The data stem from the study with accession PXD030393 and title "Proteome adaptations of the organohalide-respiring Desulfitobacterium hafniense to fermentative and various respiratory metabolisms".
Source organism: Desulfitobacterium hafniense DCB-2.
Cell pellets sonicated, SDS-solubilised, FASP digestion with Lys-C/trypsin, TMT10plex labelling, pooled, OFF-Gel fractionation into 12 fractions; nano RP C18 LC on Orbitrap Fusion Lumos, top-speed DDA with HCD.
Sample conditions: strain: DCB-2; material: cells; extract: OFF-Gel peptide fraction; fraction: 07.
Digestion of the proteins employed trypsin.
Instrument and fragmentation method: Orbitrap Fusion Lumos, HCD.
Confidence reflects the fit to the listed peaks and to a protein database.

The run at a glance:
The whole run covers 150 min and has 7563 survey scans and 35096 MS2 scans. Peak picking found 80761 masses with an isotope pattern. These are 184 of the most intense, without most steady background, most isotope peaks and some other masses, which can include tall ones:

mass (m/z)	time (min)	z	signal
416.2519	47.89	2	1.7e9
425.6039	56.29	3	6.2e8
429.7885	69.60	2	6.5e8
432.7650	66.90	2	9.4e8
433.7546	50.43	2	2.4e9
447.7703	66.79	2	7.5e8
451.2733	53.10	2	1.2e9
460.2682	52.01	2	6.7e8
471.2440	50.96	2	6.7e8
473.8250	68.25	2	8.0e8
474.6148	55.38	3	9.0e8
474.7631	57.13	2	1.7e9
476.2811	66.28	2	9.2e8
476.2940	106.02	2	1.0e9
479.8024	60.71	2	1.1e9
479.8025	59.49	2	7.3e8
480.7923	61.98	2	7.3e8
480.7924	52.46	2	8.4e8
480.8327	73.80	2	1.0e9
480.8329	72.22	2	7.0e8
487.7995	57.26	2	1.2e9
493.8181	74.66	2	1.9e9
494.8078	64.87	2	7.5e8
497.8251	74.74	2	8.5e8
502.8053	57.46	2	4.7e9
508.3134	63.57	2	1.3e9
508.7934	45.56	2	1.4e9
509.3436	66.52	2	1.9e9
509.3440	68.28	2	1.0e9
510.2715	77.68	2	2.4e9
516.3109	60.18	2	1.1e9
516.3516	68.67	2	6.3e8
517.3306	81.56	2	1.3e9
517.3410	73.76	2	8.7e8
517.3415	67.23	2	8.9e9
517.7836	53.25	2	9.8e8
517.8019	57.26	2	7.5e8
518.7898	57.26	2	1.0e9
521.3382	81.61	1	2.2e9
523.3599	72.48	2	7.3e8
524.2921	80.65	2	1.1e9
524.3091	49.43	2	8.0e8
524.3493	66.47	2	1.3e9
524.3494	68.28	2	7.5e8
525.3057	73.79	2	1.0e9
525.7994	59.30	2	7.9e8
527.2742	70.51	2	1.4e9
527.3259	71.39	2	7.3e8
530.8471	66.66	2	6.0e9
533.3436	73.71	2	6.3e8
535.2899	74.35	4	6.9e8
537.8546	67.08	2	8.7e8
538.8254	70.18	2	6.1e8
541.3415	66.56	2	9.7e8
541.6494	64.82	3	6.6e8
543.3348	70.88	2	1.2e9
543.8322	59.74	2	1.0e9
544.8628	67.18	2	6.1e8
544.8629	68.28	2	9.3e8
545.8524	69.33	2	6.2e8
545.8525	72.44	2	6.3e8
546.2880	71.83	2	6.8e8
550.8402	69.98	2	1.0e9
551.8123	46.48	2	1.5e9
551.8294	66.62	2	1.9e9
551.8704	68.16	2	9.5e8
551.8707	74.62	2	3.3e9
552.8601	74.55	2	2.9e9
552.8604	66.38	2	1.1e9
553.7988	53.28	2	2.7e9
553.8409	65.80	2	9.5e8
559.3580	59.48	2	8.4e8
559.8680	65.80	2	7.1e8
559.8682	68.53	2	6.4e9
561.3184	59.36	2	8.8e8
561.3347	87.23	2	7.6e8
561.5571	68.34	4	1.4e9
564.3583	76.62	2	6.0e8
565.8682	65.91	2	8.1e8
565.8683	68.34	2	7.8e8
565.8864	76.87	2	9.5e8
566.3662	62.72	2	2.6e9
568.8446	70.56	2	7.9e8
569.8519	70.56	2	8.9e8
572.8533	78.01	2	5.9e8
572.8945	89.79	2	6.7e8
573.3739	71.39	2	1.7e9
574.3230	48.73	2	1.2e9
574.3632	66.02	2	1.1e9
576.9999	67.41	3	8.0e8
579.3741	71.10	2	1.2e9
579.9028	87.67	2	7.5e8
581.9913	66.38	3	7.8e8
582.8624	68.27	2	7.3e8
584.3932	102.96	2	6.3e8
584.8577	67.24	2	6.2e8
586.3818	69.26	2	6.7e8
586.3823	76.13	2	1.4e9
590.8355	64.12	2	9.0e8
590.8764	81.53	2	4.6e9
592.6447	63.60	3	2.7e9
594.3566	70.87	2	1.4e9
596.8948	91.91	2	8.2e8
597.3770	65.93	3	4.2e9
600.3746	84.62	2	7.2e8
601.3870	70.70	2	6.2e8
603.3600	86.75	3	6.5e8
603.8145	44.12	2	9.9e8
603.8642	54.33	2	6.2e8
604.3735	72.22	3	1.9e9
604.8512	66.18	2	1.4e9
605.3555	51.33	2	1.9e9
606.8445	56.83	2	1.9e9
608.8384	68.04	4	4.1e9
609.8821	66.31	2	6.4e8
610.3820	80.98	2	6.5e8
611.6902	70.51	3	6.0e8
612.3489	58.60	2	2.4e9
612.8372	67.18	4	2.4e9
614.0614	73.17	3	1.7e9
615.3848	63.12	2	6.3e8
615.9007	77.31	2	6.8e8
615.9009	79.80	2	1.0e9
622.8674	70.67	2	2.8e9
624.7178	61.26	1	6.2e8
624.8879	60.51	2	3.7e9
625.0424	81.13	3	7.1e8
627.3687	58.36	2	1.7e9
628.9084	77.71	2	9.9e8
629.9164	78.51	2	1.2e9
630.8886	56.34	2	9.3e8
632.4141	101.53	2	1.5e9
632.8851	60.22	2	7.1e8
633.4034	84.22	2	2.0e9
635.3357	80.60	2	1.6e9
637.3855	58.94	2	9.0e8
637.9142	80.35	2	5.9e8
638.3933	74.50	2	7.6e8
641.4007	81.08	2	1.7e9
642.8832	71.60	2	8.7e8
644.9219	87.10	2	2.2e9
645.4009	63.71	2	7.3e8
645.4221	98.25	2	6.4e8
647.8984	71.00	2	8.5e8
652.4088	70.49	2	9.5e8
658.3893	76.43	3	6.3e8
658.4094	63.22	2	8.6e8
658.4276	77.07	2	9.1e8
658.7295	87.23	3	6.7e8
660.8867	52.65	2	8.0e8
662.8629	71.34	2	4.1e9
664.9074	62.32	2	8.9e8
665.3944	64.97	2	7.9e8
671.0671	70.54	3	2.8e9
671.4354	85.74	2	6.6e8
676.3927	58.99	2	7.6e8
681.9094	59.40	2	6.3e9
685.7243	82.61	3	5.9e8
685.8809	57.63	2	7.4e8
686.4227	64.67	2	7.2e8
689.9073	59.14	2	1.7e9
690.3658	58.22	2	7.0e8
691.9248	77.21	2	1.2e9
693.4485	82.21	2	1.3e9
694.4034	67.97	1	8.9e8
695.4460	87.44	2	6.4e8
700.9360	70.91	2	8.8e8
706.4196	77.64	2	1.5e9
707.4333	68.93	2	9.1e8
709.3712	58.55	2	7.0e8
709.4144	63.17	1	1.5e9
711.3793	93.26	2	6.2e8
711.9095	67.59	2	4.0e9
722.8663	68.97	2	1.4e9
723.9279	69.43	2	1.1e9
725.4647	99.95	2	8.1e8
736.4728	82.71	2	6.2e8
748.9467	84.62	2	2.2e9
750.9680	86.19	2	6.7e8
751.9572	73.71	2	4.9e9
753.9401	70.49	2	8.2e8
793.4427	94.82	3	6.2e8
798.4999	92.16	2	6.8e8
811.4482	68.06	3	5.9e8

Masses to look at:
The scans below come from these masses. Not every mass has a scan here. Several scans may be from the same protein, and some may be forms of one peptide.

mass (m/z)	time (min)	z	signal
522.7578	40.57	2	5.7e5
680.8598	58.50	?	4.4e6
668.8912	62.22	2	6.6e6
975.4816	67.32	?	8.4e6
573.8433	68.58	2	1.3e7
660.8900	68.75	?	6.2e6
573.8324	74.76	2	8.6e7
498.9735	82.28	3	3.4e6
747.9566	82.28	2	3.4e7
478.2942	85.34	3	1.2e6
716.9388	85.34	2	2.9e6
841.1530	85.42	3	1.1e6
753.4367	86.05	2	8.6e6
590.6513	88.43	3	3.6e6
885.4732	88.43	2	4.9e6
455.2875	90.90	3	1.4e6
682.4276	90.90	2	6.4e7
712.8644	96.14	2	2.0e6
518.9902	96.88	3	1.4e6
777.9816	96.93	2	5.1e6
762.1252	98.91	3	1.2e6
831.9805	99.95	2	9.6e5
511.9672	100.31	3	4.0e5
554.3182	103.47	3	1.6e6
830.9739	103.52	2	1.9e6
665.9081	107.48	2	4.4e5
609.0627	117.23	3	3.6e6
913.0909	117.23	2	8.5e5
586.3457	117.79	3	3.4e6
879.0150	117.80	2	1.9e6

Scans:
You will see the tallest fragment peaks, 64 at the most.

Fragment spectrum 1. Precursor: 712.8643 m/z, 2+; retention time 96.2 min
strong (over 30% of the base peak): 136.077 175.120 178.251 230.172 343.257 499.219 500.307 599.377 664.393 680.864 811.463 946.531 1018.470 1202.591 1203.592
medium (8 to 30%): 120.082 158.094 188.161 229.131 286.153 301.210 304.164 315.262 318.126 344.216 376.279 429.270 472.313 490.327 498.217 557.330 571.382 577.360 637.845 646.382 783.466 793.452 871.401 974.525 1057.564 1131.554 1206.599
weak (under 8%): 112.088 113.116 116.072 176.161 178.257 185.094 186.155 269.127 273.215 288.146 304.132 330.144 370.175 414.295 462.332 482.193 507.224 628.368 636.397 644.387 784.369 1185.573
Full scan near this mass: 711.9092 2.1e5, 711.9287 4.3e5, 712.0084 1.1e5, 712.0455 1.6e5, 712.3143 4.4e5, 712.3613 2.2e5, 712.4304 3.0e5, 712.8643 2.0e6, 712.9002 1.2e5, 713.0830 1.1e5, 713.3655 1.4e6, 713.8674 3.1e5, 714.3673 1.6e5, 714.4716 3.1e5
Top candidate: [TMT6plex]-LFSSFYM[Oxidation]ER, 98%
Protein: DNA topoisomerase 3 (topB, B8FZ29)
What each peak is: 112.088 [immonium R-NH3], 120.082 [immonium F], 136.077 [immonium Y], 158.094 [y1-NH3], 175.120 [y1], 230.172 [whole tag], 286.153 [y2-H2O], 304.164 [y2], 315.262 [a1], 343.257 [b1], 462.332 [a2], 472.313 [b2-H2O], 490.327 [b2], 577.360 [b3], 636.397 [a4], 646.382 [b4-H2O], 664.393 [b4], 680.864 [p-CH4SO(2+)], 783.466 [a5], 784.369 [y6-CH4SO], 793.452 [b5-H2O], 811.463 [b5], 871.401 [y7-CH4SO], 946.531 [a6], 974.525 [b6], 1018.470 [y8-CH4SO], 1057.564 [b7-CH4SO]

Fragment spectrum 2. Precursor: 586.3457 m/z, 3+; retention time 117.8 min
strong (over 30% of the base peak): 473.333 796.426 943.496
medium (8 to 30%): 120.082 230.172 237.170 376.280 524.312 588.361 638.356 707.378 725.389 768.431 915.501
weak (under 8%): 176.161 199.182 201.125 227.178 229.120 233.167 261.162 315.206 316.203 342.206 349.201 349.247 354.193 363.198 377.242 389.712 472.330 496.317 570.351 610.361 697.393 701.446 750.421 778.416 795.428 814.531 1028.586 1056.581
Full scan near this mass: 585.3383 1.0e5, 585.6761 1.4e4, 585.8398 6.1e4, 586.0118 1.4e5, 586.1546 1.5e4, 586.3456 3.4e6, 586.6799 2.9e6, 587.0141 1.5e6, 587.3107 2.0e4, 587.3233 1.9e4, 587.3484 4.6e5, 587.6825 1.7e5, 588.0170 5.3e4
Top candidate: [TMT6plex]-FFNSAFLIDPK[TMT6plex], 99%
Protein: Nitrilase/cyanide hydratase and apolipoprotein N-acyltransferase (Dhaf_0304, B8G0V2)
What each peak is: 120.082 [immonium F], 199.182 [int LI-CO], 201.125 [int ID-CO], 227.178 [int LI], 229.120 [int ID], 230.172 [whole tag], 233.167 [int FL-CO], 237.170 [y2(2+)], 261.162 [int FL], 342.206 [int LID], 349.247 [a1], 376.280 [y1], 377.242 [b1], 473.333 [y2], 496.317 [a2], 524.312 [b2], 570.351 [y3-H2O], 588.361 [y3], 610.361 [a3], 638.356 [b3], 697.393 [a4], 701.446 [y4], 707.378 [b4-H2O], 725.389 [b4], 768.431 [a5], 778.416 [b5-H2O], 796.426 [b5], 814.531 [y5], 915.501 [a6], 943.496 [b6], 1028.586 [a7], 1056.581 [b7]

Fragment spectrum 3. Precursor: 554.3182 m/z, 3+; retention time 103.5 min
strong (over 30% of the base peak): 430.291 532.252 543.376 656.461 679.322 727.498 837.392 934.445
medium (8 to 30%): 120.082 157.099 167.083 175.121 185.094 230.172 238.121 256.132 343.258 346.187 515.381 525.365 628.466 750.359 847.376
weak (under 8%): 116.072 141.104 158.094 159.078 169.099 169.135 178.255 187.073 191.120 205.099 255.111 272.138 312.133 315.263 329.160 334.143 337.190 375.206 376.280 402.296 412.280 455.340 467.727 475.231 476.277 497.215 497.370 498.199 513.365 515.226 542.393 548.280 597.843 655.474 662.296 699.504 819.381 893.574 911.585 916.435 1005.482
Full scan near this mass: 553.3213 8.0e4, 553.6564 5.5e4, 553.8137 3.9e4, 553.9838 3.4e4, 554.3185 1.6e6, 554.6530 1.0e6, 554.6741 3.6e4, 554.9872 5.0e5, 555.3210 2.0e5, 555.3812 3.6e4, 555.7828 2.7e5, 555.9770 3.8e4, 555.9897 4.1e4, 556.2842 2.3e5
Top candidate: [TMT6plex]-LSLLAPSAFGEGNR, 99%
Protein: ATPase (Dhaf_0055, B8FY19)
What each peak is: 120.082 [immonium F], 141.104 [int AP-CO], 157.099 [int PS-CO], 158.094 [y1-NH3], 159.078 [int SA], 167.083 [int PS-H2O], 169.099 [int AP], 175.121 [y1], 185.094 [int PS], 187.073 [int GE], 205.099 [int FG], 230.172 [whole tag], 238.121 [y4(2+)], 256.132 [int APS], 272.138 [y2-NH3], 315.263 [a1], 329.160 [y3-NH3], 334.143 [int FGE], 343.258 [b1], 346.187 [y3], 402.296 [a2], 412.280 [b2-H2O], 430.291 [b2], 467.727 [y9(2+)], 475.231 [y4], 515.226 [y5-NH3], 515.381 [a3], 525.365 [b3-H2O], 532.252 [y5], 543.376 [b3], 628.466 [a4], 656.461 [b4], 662.296 [y6-NH3], 679.322 [y6], 699.504 [a5], 727.498 [b5], 750.359 [y7], 819.381 [y8-H2O], 837.392 [y8], 893.574 [b7-H2O], 911.585 [b7], 916.435 [y9-H2O], 934.445 [y9], 1005.482 [y10]

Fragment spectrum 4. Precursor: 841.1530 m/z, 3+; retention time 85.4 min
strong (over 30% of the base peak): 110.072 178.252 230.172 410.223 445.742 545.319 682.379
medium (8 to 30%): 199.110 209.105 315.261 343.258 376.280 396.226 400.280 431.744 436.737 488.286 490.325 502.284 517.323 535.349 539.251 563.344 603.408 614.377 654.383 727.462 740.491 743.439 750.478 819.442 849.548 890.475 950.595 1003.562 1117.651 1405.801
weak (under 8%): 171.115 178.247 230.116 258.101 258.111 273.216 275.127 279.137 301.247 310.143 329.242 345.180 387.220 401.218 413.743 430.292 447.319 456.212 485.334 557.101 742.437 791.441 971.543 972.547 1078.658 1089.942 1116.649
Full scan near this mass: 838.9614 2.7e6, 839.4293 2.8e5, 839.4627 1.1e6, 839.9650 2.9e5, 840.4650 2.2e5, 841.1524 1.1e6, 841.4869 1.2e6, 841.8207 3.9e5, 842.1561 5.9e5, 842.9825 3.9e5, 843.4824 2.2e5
Top candidate: [TMT6plex]-VTDHHAIIPTEQTVFLNK[TMT6plex], 99%
Protein: DNA topoisomerase 3 (topB, B8FZ29)
What each peak is: 110.072 [immonium H], 171.115 [int PT-CO], 199.110 [int PT], 209.105 [int HA], 230.116 [int QT], 230.172 [whole tag], 258.111 [int EQ], 275.127 [int HH], 301.247 [a1], 329.242 [b1], 376.280 [y1], 401.218 [b5-H2O(2+)], 410.223 [b5(2+)], 430.292 [b2], 436.737 [b6-H2O(2+)], 445.742 [b6(2+)], 456.212 [int PTEQ], 490.325 [y2], 502.284 [b7(2+)], 517.323 [a3], 545.319 [b3], 603.408 [y3], 654.383 [a4], 682.379 [b4], 750.478 [y4], 791.441 [a5], 819.442 [b5], 849.548 [y5], 890.475 [b6], 950.595 [y6], 1003.562 [b7], 1078.658 [y7], 1116.649 [b8], 1117.651 [b8 iso1], 1405.801 [y10]

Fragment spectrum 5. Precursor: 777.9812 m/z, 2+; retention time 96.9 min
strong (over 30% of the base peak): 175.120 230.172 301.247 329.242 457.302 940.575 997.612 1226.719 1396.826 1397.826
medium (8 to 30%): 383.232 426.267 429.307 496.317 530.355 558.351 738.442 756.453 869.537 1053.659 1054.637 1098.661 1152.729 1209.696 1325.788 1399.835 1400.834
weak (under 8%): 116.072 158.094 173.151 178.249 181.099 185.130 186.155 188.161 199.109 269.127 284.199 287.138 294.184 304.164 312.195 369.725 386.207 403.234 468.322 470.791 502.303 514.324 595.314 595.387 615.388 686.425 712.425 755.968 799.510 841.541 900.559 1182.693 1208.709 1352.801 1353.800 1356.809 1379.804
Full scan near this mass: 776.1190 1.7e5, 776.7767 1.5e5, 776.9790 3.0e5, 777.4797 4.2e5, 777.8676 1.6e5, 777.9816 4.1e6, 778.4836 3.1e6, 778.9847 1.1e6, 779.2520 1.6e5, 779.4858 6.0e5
Top candidate: [TMT6plex]-VQTPTLALVVER, 99%
Protein: DNA topoisomerase 3 (topB, B8FZ29)
What each peak is: 158.094 [y1-NH3], 175.120 [y1], 181.099 [int TP-H2O], 185.130 [int LA], 199.109 [int TP], 230.172 [whole tag], 284.199 [int ALV], 287.138 [y2-NH3], 294.184 [int PTL-H2O], 301.247 [a1], 304.164 [y2], 312.195 [int PTL], 329.242 [b1], 383.232 [int PTLA], 386.207 [y3-NH3], 403.234 [y3], 429.307 [a2], 457.302 [b2], 496.317 [int PTLAL], 502.303 [y4], 530.355 [a3], 558.351 [b3], 595.387 [int PTLALV], 615.388 [y5], 686.425 [y6], 738.442 [b5-H2O], 756.453 [b5], 799.510 [y7], 841.541 [a6], 869.537 [b6], 900.559 [y8], 940.575 [b7], 997.612 [y9], 1053.659 [b8], 1098.661 [y10], 1152.729 [b9], 1208.709 [y11-H2O], 1209.696 [y11-NH3], 1226.719 [y11]

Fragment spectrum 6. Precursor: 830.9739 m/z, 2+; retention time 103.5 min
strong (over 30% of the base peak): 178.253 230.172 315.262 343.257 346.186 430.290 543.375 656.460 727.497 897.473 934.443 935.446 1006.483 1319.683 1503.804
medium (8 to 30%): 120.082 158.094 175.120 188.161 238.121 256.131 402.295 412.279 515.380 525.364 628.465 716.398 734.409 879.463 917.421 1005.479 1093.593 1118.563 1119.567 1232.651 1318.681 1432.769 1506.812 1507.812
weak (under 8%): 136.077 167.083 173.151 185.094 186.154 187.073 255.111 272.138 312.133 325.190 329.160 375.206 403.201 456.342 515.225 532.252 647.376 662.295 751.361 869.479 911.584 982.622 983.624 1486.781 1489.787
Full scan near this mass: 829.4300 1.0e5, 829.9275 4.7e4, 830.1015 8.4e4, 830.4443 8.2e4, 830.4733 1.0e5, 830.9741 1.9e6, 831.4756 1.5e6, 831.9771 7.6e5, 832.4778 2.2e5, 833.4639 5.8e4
The same neutral mass as scan 3, at another charge and at about the same time. Shared peaks include scan 3's b4, b5, b7, y1, y3, y5, y9 and y10.
Top candidate: [TMT6plex]-LSLLAPSAFGEGNR, 99%
Protein: ATPase (Dhaf_0055, B8FY19)
What each peak is: 120.082 [immonium F], 158.094 [y1-NH3], 167.083 [int PS-H2O], 175.120 [y1], 185.094 [int PS], 187.073 [int GE], 230.172 [whole tag], 238.121 [int APS-H2O], 256.131 [int APS], 272.138 [y2-NH3], 315.262 [a1], 329.160 [y3-NH3], 343.257 [b1], 346.186 [y3], 402.295 [a2], 403.201 [int PSAF], 412.279 [b2-H2O], 430.290 [b2], 515.225 [y5-NH3], 515.380 [a3], 525.364 [b3-H2O], 532.252 [y5], 543.375 [b3], 628.465 [a4], 656.460 [b4], 662.295 [y6-NH3], 727.497 [b5], 911.584 [b7], 917.421 [y9-NH3], 934.443 [y9], 982.622 [b8], 983.624 [b8 iso1], 1005.479 [y10], 1118.563 [y11], 1318.681 [y13]

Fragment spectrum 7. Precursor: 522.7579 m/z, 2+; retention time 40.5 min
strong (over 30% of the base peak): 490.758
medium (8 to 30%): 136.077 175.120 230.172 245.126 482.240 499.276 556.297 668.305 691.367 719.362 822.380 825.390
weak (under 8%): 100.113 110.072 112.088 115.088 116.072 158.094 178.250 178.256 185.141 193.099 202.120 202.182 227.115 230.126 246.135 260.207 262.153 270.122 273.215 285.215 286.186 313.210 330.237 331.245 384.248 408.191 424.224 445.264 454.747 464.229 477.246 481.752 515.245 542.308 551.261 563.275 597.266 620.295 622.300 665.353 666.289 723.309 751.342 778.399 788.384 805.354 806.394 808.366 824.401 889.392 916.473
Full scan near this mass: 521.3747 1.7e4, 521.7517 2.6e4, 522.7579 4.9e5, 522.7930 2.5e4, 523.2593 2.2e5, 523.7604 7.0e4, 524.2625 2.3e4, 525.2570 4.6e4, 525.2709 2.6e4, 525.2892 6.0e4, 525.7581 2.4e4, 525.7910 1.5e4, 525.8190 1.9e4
Top candidate: [TMT6plex]-M[Oxidation]ADGYSR, 99%
Protein: Acetolactate synthase (Dhaf_1175, B8G118)
What each peak is: 112.088 [immonium R-NH3], 136.077 [immonium Y], 158.094 [y1-NH3], 175.120 [y1], 230.172 [whole tag], 245.126 [y2-NH3], 262.153 [y2], 384.248 [b2-CH4SO], 408.191 [y3-NH3], 464.229 [y4-H2O], 482.240 [y4], 490.758 [p-CH4SO(2+)], 499.276 [b3-CH4SO], 556.297 [b4-CH4SO], 563.275 [b3], 597.266 [y5], 620.295 [b4], 668.305 [y6], 719.362 [b5-CH4SO], 806.394 [b6-CH4SO]

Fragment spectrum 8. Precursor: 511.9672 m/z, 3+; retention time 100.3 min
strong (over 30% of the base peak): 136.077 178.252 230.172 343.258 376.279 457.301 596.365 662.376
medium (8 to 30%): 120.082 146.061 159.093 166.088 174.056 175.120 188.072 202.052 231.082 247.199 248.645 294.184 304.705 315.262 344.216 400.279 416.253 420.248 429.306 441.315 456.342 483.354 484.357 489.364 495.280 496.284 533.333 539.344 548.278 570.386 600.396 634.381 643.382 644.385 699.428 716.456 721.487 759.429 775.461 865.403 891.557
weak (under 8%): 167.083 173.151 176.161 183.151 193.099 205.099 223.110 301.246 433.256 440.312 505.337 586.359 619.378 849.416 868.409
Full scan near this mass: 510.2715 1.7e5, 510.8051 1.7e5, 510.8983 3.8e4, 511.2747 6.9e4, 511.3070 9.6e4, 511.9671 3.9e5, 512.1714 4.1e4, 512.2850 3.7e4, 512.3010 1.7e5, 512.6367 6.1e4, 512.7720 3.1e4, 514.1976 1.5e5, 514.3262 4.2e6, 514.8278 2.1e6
Top candidate: [TMT6plex]-W[Trp->Kynurenin]IELYGYK[TMT6plex], 90%
Protein: Nitrilase/cyanide hydratase and apolipoprotein N-acyltransferase (Dhaf_0304, B8G0V2)
What each peak is: 136.077 [immonium Y], 159.093 [immonium W], 230.172 [whole tag], 376.279 [y1], 420.248 [b1], 505.337 [a2], 533.333 [b2], 539.344 [y2], 596.365 [y3], 634.381 [a3], 662.376 [b3], 759.429 [y4], 775.461 [b4]

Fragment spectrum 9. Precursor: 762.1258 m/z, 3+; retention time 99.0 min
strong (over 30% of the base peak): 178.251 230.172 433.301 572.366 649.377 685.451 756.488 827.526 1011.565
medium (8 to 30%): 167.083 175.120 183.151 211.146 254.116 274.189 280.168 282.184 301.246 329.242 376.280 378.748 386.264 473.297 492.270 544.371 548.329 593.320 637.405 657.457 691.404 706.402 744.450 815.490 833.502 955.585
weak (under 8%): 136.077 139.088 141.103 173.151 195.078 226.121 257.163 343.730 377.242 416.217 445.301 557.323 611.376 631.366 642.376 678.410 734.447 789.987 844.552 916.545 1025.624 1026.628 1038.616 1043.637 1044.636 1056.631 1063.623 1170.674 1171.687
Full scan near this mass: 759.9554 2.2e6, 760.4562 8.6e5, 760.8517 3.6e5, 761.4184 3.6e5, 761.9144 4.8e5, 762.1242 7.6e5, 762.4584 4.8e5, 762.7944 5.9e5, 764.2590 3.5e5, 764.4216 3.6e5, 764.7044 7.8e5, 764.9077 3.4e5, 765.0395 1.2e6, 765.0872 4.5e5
Top candidate: [TMT6plex]-FDTLPLK[TMT6plex]PQQAIAEVR, 90%
Protein: Acetolactate synthase (Dhaf_1175, B8G118)
What each peak is: 175.120 [y1], 230.172 [whole tag], 257.163 [y2-NH3], 274.189 [y2], 377.242 [b1], 492.270 [b2], 593.320 [b3], 637.405 [b7(2+)], 678.410 [a4], 706.402 [b4], 789.987 [y12(2+)], 916.545 [b6], 1011.565 [y9]

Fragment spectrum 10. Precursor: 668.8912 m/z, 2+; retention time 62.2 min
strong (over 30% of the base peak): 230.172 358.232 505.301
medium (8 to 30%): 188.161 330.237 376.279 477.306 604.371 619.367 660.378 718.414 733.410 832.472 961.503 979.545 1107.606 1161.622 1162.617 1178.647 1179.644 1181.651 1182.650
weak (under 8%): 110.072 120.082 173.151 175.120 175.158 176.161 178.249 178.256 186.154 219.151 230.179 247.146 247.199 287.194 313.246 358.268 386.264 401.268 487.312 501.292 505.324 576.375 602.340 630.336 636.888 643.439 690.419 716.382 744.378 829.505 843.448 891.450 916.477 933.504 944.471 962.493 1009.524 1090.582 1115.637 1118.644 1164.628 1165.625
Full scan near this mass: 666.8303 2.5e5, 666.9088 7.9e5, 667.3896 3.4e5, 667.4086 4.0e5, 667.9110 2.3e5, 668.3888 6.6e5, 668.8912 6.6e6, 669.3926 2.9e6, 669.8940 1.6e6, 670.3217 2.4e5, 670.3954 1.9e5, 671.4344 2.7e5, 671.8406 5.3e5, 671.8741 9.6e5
Top candidate: [TMT6plex]-QFVNNEK[TMT6plex], 99%
Protein: TRAP dicarboxylate transporter, DctP subunit (Dhaf_4633, B8FXN3)
What each peak is: 120.082 [immonium F], 219.151 [int FV-CO], 230.172 [whole tag], 247.146 [int FV], 330.237 [a1], 358.232 [b1], 358.268 [y1-H2O], 376.279 [y1], 477.306 [a2], 487.312 [y2-H2O], 505.301 [b2], 505.324 [y2], 576.375 [a3], 602.340 [y3-NH3], 604.371 [b3], 619.367 [y3], 660.378 [p-NH3(2+)], 690.419 [a4], 716.382 [y4-NH3], 718.414 [b4], 733.410 [y4], 832.472 [y5], 933.504 [a6], 944.471 [b6-NH3], 961.503 [b6], 979.545 [y6]

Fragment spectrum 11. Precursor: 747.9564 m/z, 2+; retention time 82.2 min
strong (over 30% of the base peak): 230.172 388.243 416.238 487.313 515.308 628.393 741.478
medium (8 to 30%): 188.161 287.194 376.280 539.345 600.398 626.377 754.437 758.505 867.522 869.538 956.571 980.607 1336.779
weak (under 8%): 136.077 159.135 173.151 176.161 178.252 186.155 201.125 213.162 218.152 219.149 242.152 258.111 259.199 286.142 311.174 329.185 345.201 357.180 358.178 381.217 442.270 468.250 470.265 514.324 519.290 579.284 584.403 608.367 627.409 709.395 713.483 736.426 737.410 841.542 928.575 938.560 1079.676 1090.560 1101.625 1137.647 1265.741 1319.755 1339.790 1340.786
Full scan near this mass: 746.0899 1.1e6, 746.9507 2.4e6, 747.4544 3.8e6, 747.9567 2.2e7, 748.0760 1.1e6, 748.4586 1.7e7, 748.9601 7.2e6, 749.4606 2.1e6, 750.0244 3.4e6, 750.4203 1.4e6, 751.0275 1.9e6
Top candidate: [TMT6plex]-GEVILQSYK[TMT6plex], 99%
Protein: Nitrilase/cyanide hydratase and apolipoprotein N-acyltransferase (Dhaf_0304, B8G0V2)
What each peak is: 136.077 [immonium Y], 213.162 [int VI], 230.172 [whole tag], 242.152 [int LQ], 259.199 [a1], 287.194 [b1], 311.174 [int LQS-H2O], 329.185 [int LQS], 376.280 [y1], 388.243 [a2], 416.238 [b2], 442.270 [int ILQS], 487.313 [a3], 515.308 [b3], 539.345 [y2], 600.398 [a4], 608.367 [y3-H2O], 626.377 [y3], 628.393 [b4], 713.483 [a5], 736.426 [y4-H2O], 737.410 [y4-NH3], 741.478 [b5], 754.437 [y4], 841.542 [a6], 867.522 [y5], 869.538 [b6], 928.575 [a7], 938.560 [b7-H2O], 956.571 [b7], 980.607 [y6], 1079.676 [y7], 1101.625 [b8-H2O]

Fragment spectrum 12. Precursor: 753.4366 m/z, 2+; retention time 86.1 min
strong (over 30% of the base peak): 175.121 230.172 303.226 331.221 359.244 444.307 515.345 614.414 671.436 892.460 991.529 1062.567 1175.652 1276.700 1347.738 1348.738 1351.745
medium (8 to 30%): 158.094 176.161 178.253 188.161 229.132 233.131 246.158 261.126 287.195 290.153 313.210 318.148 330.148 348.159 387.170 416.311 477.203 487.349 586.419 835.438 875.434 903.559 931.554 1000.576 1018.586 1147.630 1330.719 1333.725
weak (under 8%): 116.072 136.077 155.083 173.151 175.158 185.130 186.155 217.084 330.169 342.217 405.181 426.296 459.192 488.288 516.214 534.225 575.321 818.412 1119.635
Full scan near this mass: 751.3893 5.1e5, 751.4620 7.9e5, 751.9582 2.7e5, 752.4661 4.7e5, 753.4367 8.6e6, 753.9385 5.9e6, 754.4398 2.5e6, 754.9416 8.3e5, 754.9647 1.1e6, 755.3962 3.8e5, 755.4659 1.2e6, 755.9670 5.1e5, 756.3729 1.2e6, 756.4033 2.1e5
Top candidate: [TMT6plex]-TIAVGPYSELAR, 99%
Protein: DNA topoisomerase 3 (topB, B8FZ29)
What each peak is: 136.077 [immonium Y], 155.083 [int GP], 158.094 [y1-NH3], 175.121 [y1], 185.130 [int IA], 217.084 [int SE], 229.132 [y2-NH3], 230.172 [whole tag], 233.131 [int PY-CO], 246.158 [y2], 261.126 [int PY], 303.226 [a1], 318.148 [int GPY], 330.148 [int PYS-H2O], 330.169 [int SEL], 331.221 [b1], 342.217 [y3-NH3], 348.159 [int PYS], 359.244 [y3], 405.181 [int GPYS], 416.311 [a2], 426.296 [b2-H2O], 444.307 [b2], 477.203 [int PYSE], 487.349 [a3], 488.288 [y4], 515.345 [b3], 575.321 [y5], 586.419 [a4], 614.414 [b4], 671.436 [b5], 818.412 [y7-NH3], 835.438 [y7], 875.434 [y8-NH3], 892.460 [y8], 903.559 [a7], 931.554 [b7], 991.529 [y9], 1000.576 [b8-H2O], 1018.586 [b8], 1062.567 [y10], 1119.635 [a9], 1147.630 [b9], 1175.652 [y11]

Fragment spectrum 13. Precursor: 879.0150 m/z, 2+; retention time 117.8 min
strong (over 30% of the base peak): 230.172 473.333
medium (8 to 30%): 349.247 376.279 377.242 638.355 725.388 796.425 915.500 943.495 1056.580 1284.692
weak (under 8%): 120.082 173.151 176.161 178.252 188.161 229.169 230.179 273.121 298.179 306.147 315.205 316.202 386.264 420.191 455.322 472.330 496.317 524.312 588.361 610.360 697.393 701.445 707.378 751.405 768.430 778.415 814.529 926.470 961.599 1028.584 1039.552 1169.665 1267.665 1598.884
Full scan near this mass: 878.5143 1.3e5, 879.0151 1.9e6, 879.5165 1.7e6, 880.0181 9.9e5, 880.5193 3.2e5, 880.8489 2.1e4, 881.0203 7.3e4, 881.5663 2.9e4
The same neutral mass as scan 2, in a different charge state and at about the same time. The peaks in common include scan 2's b5, b6, b7, y1, y2, y3, y4 and y5.
Top candidate: [TMT6plex]-FFNSAFLIDPK[TMT6plex], 99%
Protein: Nitrilase/cyanide hydratase and apolipoprotein N-acyltransferase (Dhaf_0304, B8G0V2)
What each peak is: 120.082 [immonium F], 230.172 [whole tag], 273.121 [int NSA], 306.147 [int SAF], 349.247 [a1], 376.279 [y1], 377.242 [b1], 420.191 [int FNSA], 455.322 [y2-H2O], 473.333 [y2], 496.317 [a2], 524.312 [b2], 588.361 [y3], 610.360 [a3], 638.355 [b3], 697.393 [a4], 701.445 [y4], 707.378 [b4-H2O], 725.388 [b4], 768.430 [a5], 778.415 [b5-H2O], 796.425 [b5], 814.529 [y5], 915.500 [a6], 926.470 [b6-NH3], 943.495 [b6], 961.599 [y6], 1028.584 [a7], 1039.552 [b7-NH3], 1056.580 [b7], 1169.665 [b8], 1267.665 [b9-NH3], 1284.692 [b9]

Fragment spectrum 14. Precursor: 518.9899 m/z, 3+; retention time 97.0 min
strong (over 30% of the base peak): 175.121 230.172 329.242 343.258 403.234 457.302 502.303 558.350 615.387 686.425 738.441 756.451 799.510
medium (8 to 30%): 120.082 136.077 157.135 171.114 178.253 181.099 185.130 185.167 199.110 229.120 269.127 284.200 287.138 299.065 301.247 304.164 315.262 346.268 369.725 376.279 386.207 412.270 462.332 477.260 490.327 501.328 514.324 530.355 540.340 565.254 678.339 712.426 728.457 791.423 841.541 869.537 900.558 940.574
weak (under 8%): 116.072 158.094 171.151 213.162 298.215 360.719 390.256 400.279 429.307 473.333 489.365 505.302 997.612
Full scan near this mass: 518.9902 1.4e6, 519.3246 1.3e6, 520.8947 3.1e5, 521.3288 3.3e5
The same neutral mass as scan 5, at another charge and at about the same time. The peaks in common include scan 5's y2, y3, y4, y5, y6, y7, y8 and y9.
Top candidate: [TMT6plex]-VQTPTLALVVER, 99%
Protein: DNA topoisomerase 3 (topB, B8FZ29)
What each peak is: 157.135 [int LA-CO], 158.094 [y1-NH3], 171.114 [int TP-CO], 175.121 [y1], 181.099 [int TP-H2O], 185.130 [int LA], 185.167 [int LV-CO], 199.110 [int TP], 213.162 [int LV], 229.120 [int VE], 230.172 [whole tag], 284.200 [int ALV], 287.138 [y2-NH3], 298.215 [int LAL], 301.247 [a1], 304.164 [y2], 329.242 [b1], 386.207 [y3-NH3], 403.234 [y3], 429.307 [a2], 457.302 [b2], 502.303 [y4], 530.355 [a3], 540.340 [b3-H2O], 558.350 [b3], 615.387 [y5], 686.425 [y6], 728.457 [a5], 738.441 [b5-H2O], 756.451 [b5], 799.510 [y7], 841.541 [a6], 869.537 [b6], 900.558 [y8], 940.574 [b7], 997.612 [y9]

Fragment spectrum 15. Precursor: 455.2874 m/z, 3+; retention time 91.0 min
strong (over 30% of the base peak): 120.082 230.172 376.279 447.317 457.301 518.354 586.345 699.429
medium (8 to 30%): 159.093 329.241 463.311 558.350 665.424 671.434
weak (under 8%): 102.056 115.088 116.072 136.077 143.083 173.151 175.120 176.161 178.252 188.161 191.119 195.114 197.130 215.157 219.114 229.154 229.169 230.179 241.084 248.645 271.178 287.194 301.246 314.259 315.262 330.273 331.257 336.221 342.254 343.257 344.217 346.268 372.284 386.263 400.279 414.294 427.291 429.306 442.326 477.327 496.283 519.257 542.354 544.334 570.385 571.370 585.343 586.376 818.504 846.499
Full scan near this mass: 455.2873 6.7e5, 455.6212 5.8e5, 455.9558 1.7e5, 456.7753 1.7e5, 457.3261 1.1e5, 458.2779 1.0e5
Top candidate: [TMT6plex]-VQEIFAAK[TMT6plex], 99%
Protein: Deoxyribose-phosphate aldolase (deoC, B8FUK9)
What each peak is: 102.056 [immonium E], 115.088 [int AA-CO], 120.082 [immonium F], 143.083 [int AA], 191.119 [int FA-CO], 219.114 [int FA], 230.172 [whole tag], 301.246 [a1], 329.241 [b1], 376.279 [y1], 429.306 [a2], 447.317 [y2], 457.301 [b2], 518.354 [y3], 558.350 [a3], 586.345 [b3], 665.424 [y4], 671.434 [a4], 699.429 [b4], 818.504 [a5], 846.499 [b5]

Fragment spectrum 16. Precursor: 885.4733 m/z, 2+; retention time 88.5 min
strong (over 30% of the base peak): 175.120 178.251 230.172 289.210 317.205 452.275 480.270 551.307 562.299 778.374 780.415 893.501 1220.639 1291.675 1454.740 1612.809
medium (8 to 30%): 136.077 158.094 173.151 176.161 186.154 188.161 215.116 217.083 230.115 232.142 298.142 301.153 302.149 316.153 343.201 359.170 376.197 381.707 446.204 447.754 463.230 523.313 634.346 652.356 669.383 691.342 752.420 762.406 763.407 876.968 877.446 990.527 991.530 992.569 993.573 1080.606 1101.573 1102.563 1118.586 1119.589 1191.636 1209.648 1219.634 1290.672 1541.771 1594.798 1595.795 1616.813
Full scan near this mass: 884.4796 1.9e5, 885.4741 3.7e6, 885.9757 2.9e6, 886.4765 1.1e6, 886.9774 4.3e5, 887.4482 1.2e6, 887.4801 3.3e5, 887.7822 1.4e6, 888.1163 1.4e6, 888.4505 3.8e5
Top candidate: [TMT6plex]-SYATQLVSEVSGSGR, 99%
Protein: DNA topoisomerase 3 (topB, B8FZ29)
What each peak is: 136.077 [immonium Y], 158.094 [y1-NH3], 175.120 [y1], 215.116 [y2-NH3], 217.083 [int SE], 230.115 [int TQ], 230.172 [whole tag], 232.142 [y2], 289.210 [a1], 298.142 [int VSE-H2O], 301.153 [int ATQ], 302.149 [y3-NH3], 316.153 [int VSE], 317.205 [b1], 343.201 [int TQL], 359.170 [y4-NH3], 376.197 [y4], 446.204 [y5-NH3], 452.275 [a2], 463.230 [y5], 480.270 [b2], 523.313 [a3], 551.307 [b3], 562.299 [y6], 634.346 [b4-H2O], 652.356 [b4], 691.342 [y7], 752.420 [a5], 762.406 [b5-H2O], 778.374 [y8], 780.415 [b5], 877.446 [y9], 893.501 [b6], 990.527 [y10], 992.569 [b7], 1118.586 [y11], 1219.634 [y12], 1290.672 [y13]

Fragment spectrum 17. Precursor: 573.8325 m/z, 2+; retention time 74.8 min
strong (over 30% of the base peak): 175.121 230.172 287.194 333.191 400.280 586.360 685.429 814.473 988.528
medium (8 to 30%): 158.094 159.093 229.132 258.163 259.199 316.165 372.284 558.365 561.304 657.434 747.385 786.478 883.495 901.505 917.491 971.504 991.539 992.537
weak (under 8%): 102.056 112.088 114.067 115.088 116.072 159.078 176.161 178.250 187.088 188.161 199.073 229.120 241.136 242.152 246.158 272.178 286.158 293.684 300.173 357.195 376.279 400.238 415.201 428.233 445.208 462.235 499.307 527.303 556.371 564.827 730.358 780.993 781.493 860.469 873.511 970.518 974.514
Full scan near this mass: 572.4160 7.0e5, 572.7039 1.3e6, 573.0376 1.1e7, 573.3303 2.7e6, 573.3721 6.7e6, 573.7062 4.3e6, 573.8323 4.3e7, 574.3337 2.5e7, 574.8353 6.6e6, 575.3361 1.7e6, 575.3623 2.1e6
Top candidate: [TMT6plex]-GIWVESAR, 99%
Protein: Nitrilase/cyanide hydratase and apolipoprotein N-acyltransferase (Dhaf_0304, B8G0V2)
What each peak is: 102.056 [immonium E], 112.088 [immonium R-NH3], 158.094 [y1-NH3], 159.078 [int SA], 159.093 [immonium W], 175.121 [y1], 229.120 [int VE], 229.132 [y2-NH3], 230.172 [whole tag], 246.158 [y2], 258.163 [int WV-CO], 259.199 [a1], 272.178 [int IW-CO], 286.158 [int WV], 287.194 [b1], 300.173 [int IW], 316.165 [y3-NH3], 333.191 [y3], 372.284 [a2], 400.280 [b2], 415.201 [int WVE], 445.208 [y4-NH3], 462.235 [y4], 558.365 [a3], 561.304 [y5], 564.827 [p-H2O(2+)], 586.360 [b3], 657.434 [a4], 685.429 [b4], 730.358 [y6-NH3], 747.385 [y6], 786.478 [a5], 814.473 [b5], 860.469 [y7], 873.511 [a6], 883.495 [b6-H2O], 901.505 [b6]

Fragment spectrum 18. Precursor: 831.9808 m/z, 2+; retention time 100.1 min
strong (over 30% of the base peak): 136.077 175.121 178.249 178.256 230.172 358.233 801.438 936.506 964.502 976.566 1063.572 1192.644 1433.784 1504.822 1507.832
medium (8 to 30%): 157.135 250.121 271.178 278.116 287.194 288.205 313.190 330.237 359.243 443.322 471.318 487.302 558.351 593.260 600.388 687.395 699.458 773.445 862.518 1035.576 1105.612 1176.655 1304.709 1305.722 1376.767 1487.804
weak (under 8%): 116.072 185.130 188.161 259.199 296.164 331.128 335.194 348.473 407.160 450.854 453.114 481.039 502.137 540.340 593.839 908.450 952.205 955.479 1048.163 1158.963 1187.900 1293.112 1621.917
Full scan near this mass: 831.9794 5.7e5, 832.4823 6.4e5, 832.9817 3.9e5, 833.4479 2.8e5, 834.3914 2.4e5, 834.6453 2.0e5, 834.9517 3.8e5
Top candidate: [TMT6plex]-GALSENYVLQALR, 99%
Protein: ATPase (Dhaf_0055, B8FY19)
What each peak is: 136.077 [immonium Y], 157.135 [int AL-CO], 175.121 [y1], 185.130 [int AL], 230.172 [whole tag], 250.121 [int NY-CO], 259.199 [a1], 271.178 [y2-NH3], 278.116 [int NY], 287.194 [b1], 288.205 [y2], 313.190 [int LQA], 330.237 [a2], 331.128 [int SEN], 358.233 [b2], 359.243 [y3], 407.160 [int ENY], 443.322 [a3], 471.318 [b3], 487.302 [y4], 540.340 [b4-H2O], 558.351 [b4], 600.388 [y5], 687.395 [b5], 699.458 [y6], 773.445 [a6], 801.438 [b6], 862.518 [y7], 936.506 [a7], 964.502 [b7], 976.566 [y8], 1035.576 [a8], 1063.572 [b8], 1105.612 [y9], 1176.655 [b9], 1192.644 [y10], 1304.709 [b10], 1305.722 [y11], 1376.767 [y12]

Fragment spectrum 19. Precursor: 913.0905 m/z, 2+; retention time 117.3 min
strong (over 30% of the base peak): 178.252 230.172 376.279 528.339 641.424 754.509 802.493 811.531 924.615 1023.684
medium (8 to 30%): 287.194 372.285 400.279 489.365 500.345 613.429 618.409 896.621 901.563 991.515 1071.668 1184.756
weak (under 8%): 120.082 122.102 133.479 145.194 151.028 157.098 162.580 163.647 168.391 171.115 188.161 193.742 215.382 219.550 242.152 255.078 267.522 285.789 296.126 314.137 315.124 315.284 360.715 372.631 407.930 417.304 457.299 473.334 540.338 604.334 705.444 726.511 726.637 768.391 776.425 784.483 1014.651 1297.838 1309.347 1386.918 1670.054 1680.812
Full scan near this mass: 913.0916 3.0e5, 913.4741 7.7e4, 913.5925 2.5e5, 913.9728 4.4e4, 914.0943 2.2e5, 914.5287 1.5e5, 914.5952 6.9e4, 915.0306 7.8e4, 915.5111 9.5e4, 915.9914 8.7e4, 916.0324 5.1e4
Top candidate: [TMT6plex]-GIQLIGLVPSELK[TMT6plex], 99%
Protein: DNA topoisomerase 3 (topB, B8FZ29)
What each peak is: 171.115 [int IG], 230.172 [whole tag], 242.152 [int IQ], 287.194 [b1], 296.126 [int PSE-H2O], 314.137 [int PSE], 372.285 [a2], 376.279 [y1], 400.279 [b2], 489.365 [y2], 500.345 [a3], 528.339 [b3], 613.429 [a4], 618.409 [y3], 641.424 [b4], 705.444 [y4], 726.511 [a5], 754.509 [b5], 784.483 [y5-H2O], 802.493 [y5], 811.531 [b6], 896.621 [a7], 901.563 [y6], 924.615 [b7], 1014.651 [y7], 1023.684 [b8], 1071.668 [y8], 1184.756 [y9], 1297.838 [y10]

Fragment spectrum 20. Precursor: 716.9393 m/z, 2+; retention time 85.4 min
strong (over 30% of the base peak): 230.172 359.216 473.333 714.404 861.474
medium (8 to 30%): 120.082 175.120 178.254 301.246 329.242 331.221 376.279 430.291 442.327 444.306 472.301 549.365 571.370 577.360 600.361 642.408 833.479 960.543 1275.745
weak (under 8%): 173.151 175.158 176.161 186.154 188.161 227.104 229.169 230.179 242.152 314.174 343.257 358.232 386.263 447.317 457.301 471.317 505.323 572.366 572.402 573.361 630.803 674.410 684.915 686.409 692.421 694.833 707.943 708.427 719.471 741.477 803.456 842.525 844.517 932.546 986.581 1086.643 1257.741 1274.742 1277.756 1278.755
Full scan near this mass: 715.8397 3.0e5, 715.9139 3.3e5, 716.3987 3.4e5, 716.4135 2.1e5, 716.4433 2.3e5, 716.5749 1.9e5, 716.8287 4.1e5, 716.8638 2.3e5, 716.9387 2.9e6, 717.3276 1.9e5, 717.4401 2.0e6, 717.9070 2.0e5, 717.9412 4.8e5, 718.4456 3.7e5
Top candidate: [TMT6plex]-EIQNFVPK[TMT6plex], 99%
Protein: DNA topoisomerase 3 (topB, B8FZ29)
What each peak is: 120.082 [immonium F], 230.172 [whole tag], 242.152 [int IQ], 331.221 [a1], 359.216 [b1], 376.279 [y1], 444.306 [a2], 472.301 [b2], 473.333 [y2], 572.366 [a3], 572.402 [y3], 600.361 [b3], 686.409 [a4], 708.427 [p-NH3(2+)], 714.404 [b4], 719.471 [y4], 833.479 [a5], 861.474 [b5], 932.546 [a6], 960.543 [b6]

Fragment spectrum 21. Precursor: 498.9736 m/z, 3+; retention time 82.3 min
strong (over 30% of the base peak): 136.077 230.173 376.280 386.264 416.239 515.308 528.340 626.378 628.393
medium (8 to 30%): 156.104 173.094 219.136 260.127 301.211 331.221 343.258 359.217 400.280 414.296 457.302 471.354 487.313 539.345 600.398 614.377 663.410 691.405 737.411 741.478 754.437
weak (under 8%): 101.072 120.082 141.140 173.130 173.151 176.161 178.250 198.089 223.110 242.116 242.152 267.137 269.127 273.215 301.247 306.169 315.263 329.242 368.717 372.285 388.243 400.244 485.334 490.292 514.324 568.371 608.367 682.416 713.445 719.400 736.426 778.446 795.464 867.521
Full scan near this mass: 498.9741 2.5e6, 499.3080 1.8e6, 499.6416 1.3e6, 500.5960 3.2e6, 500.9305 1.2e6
The same neutral mass as scan 11, at another charge and at about the same time. Shared peaks include scan 11's b3, b4, b5, y1, y2, y3, y4 and y5.
Top candidate: [TMT6plex]-GEVILQSYK[TMT6plex], 98%
Protein: Nitrilase/cyanide hydratase and apolipoprotein N-acyltransferase (Dhaf_0304, B8G0V2)
What each peak is: 101.072 [immonium Q], 136.077 [immonium Y], 230.173 [whole tag], 242.152 [int LQ], 368.717 [y4-H2O(2+)], 376.280 [y1], 388.243 [a2], 416.239 [b2], 487.313 [a3], 515.308 [b3], 539.345 [y2], 600.398 [a4], 608.367 [y3-H2O], 626.378 [y3], 628.393 [b4], 736.426 [y4-H2O], 737.411 [y4-NH3], 741.478 [b5], 754.437 [y4], 867.521 [y5]

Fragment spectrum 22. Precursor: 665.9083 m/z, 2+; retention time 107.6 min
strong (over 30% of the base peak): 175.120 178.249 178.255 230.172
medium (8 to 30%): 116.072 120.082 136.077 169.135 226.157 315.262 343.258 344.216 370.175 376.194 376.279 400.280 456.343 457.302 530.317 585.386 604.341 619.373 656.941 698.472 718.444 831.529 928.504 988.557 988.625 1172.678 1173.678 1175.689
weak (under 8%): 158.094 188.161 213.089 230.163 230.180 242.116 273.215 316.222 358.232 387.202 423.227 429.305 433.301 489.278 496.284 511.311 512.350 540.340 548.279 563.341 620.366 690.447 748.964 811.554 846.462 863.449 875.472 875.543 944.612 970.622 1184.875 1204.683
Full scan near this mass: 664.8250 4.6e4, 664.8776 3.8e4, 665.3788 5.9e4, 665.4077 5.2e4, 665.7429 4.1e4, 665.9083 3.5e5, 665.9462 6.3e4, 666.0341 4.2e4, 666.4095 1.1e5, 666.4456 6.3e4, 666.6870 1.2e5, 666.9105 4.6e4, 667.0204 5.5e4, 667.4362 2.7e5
Top candidate: [TMT6plex]-IIM[Dioxidation]VLIPDR, 90%
Protein: CheW protein (Dhaf_4120, B8FTN7)
What each peak is: 158.094 [y1-NH3], 175.120 [y1], 230.172 [whole tag], 315.262 [a1], 343.258 [b1], 370.175 [y3-NH3], 376.194 [int IM[Dioxidation]V], 387.202 [y3], 456.343 [b2], 489.278 [int IM[Dioxidation]VL], 619.373 [b3], 690.447 [a4], 718.444 [b4], 831.529 [b5], 875.472 [y7], 944.612 [b6], 988.557 [y8]

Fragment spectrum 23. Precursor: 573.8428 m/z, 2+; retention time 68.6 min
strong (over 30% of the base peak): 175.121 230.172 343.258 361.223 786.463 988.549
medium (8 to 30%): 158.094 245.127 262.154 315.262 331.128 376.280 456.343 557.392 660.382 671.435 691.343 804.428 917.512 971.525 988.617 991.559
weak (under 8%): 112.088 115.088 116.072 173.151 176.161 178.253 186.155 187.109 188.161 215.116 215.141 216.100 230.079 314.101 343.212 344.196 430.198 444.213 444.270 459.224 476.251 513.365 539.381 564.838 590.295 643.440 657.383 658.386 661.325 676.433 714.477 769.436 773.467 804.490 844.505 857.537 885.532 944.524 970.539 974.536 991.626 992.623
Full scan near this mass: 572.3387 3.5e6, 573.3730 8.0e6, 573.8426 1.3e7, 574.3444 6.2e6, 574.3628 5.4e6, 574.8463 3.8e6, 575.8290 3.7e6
Top candidate: [TMT6plex]-LTESLAAGR, 99%
Protein: Acetolactate synthase (Dhaf_1175, B8G118)
What each peak is: 112.088 [immonium R-NH3], 158.094 [y1-NH3], 175.121 [y1], 215.116 [y2-NH3], 230.172 [whole tag], 315.262 [a1], 343.258 [b1], 564.838 [p-H2O(2+)], 660.382 [b4], 773.467 [b5], 804.428 [y8], 844.505 [b6]

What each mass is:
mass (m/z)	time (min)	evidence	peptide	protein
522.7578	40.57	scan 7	[TMT6plex]-M[Oxidation]ADGYSR	Acetolactate synthase (B8G118)
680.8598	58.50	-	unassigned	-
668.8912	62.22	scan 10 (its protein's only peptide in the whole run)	[TMT6plex]-QFVNNEK[TMT6plex]	TRAP dicarboxylate transporter, DctP subunit (B8FXN3) (rests on one peptide)
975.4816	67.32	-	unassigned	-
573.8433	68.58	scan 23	[TMT6plex]-LTESLAAGR	Acetolactate synthase (B8G118)
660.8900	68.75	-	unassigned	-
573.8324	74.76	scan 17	[TMT6plex]-GIWVESAR	Nitrilase/cyanide hydratase and apolipoprotein N-acyltransferase (B8G0V2)
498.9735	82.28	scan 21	[TMT6plex]-GEVILQSYK[TMT6plex]	Nitrilase/cyanide hydratase and apolipoprotein N-acyltransferase (B8G0V2)
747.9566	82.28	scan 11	[TMT6plex]-GEVILQSYK[TMT6plex]	Nitrilase/cyanide hydratase and apolipoprotein N-acyltransferase (B8G0V2)
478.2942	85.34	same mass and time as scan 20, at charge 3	[TMT6plex]-EIQNFVPK[TMT6plex]	topB
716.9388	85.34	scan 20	[TMT6plex]-EIQNFVPK[TMT6plex]	topB
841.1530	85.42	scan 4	[TMT6plex]-VTDHHAIIPTEQTVFLNK[TMT6plex]	topB
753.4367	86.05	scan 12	[TMT6plex]-TIAVGPYSELAR	topB
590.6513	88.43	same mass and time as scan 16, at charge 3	[TMT6plex]-SYATQLVSEVSGSGR	topB
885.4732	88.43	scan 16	[TMT6plex]-SYATQLVSEVSGSGR	topB
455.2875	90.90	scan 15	[TMT6plex]-VQEIFAAK[TMT6plex]	deoC
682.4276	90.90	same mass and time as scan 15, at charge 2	[TMT6plex]-VQEIFAAK[TMT6plex]	deoC
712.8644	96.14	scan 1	[TMT6plex]-LFSSFYM[Oxidation]ER	topB
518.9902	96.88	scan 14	[TMT6plex]-VQTPTLALVVER	topB
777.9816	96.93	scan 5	[TMT6plex]-VQTPTLALVVER	topB
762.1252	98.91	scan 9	[TMT6plex]-FDTLPLK[TMT6plex]PQQAIAEVR	Acetolactate synthase (B8G118)
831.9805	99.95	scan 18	[TMT6plex]-GALSENYVLQALR	ATPase (B8FY19)
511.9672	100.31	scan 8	[TMT6plex]-W[Trp->Kynurenin]IELYGYK[TMT6plex]	Nitrilase/cyanide hydratase and apolipoprotein N-acyltransferase (B8G0V2)
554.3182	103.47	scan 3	[TMT6plex]-LSLLAPSAFGEGNR	ATPase (B8FY19)
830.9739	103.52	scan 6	[TMT6plex]-LSLLAPSAFGEGNR	ATPase (B8FY19)
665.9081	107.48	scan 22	[TMT6plex]-IIM[Dioxidation]VLIPDR	CheW protein (B8FTN7)
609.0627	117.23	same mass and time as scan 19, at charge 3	[TMT6plex]-GIQLIGLVPSELK[TMT6plex]	topB
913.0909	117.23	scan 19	[TMT6plex]-GIQLIGLVPSELK[TMT6plex]	topB
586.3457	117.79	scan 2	[TMT6plex]-FFNSAFLIDPK[TMT6plex]	Nitrilase/cyanide hydratase and apolipoprotein N-acyltransferase (B8G0V2)
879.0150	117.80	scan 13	[TMT6plex]-FFNSAFLIDPK[TMT6plex]	Nitrilase/cyanide hydratase and apolipoprotein N-acyltransferase (B8G0V2)

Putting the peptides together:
- Scans 1, 4, 5, 12, 14, 16, 19 and 20: 7 peptides of DNA topoisomerase 3 (topB, B8FZ29). These scans cover residues 191-202, 205-212, 332-343, 362-379, 525-533, 544-556 and 587-601 of its 729 residues.
- Scans 2, 8, 11, 13, 17 and 21: 4 peptides of Nitrilase/cyanide hydratase and apolipoprotein N-acyltransferase (Dhaf_0304, B8G0V2). These scans cover residues 114-133, 152-159 and 346-353 of its 356 residues.
- Scans 3, 6 and 18: 2 peptides of ATPase (Dhaf_0055, B8FY19). These scans cover residues 320-333 and 340-352 of its 450 residues.
- Scans 7, 9 and 23: 3 peptides of Acetolactate synthase (Dhaf_1175, B8G118). These scans cover residues 13-21, 76-82 and 384-399 of its 591 residues.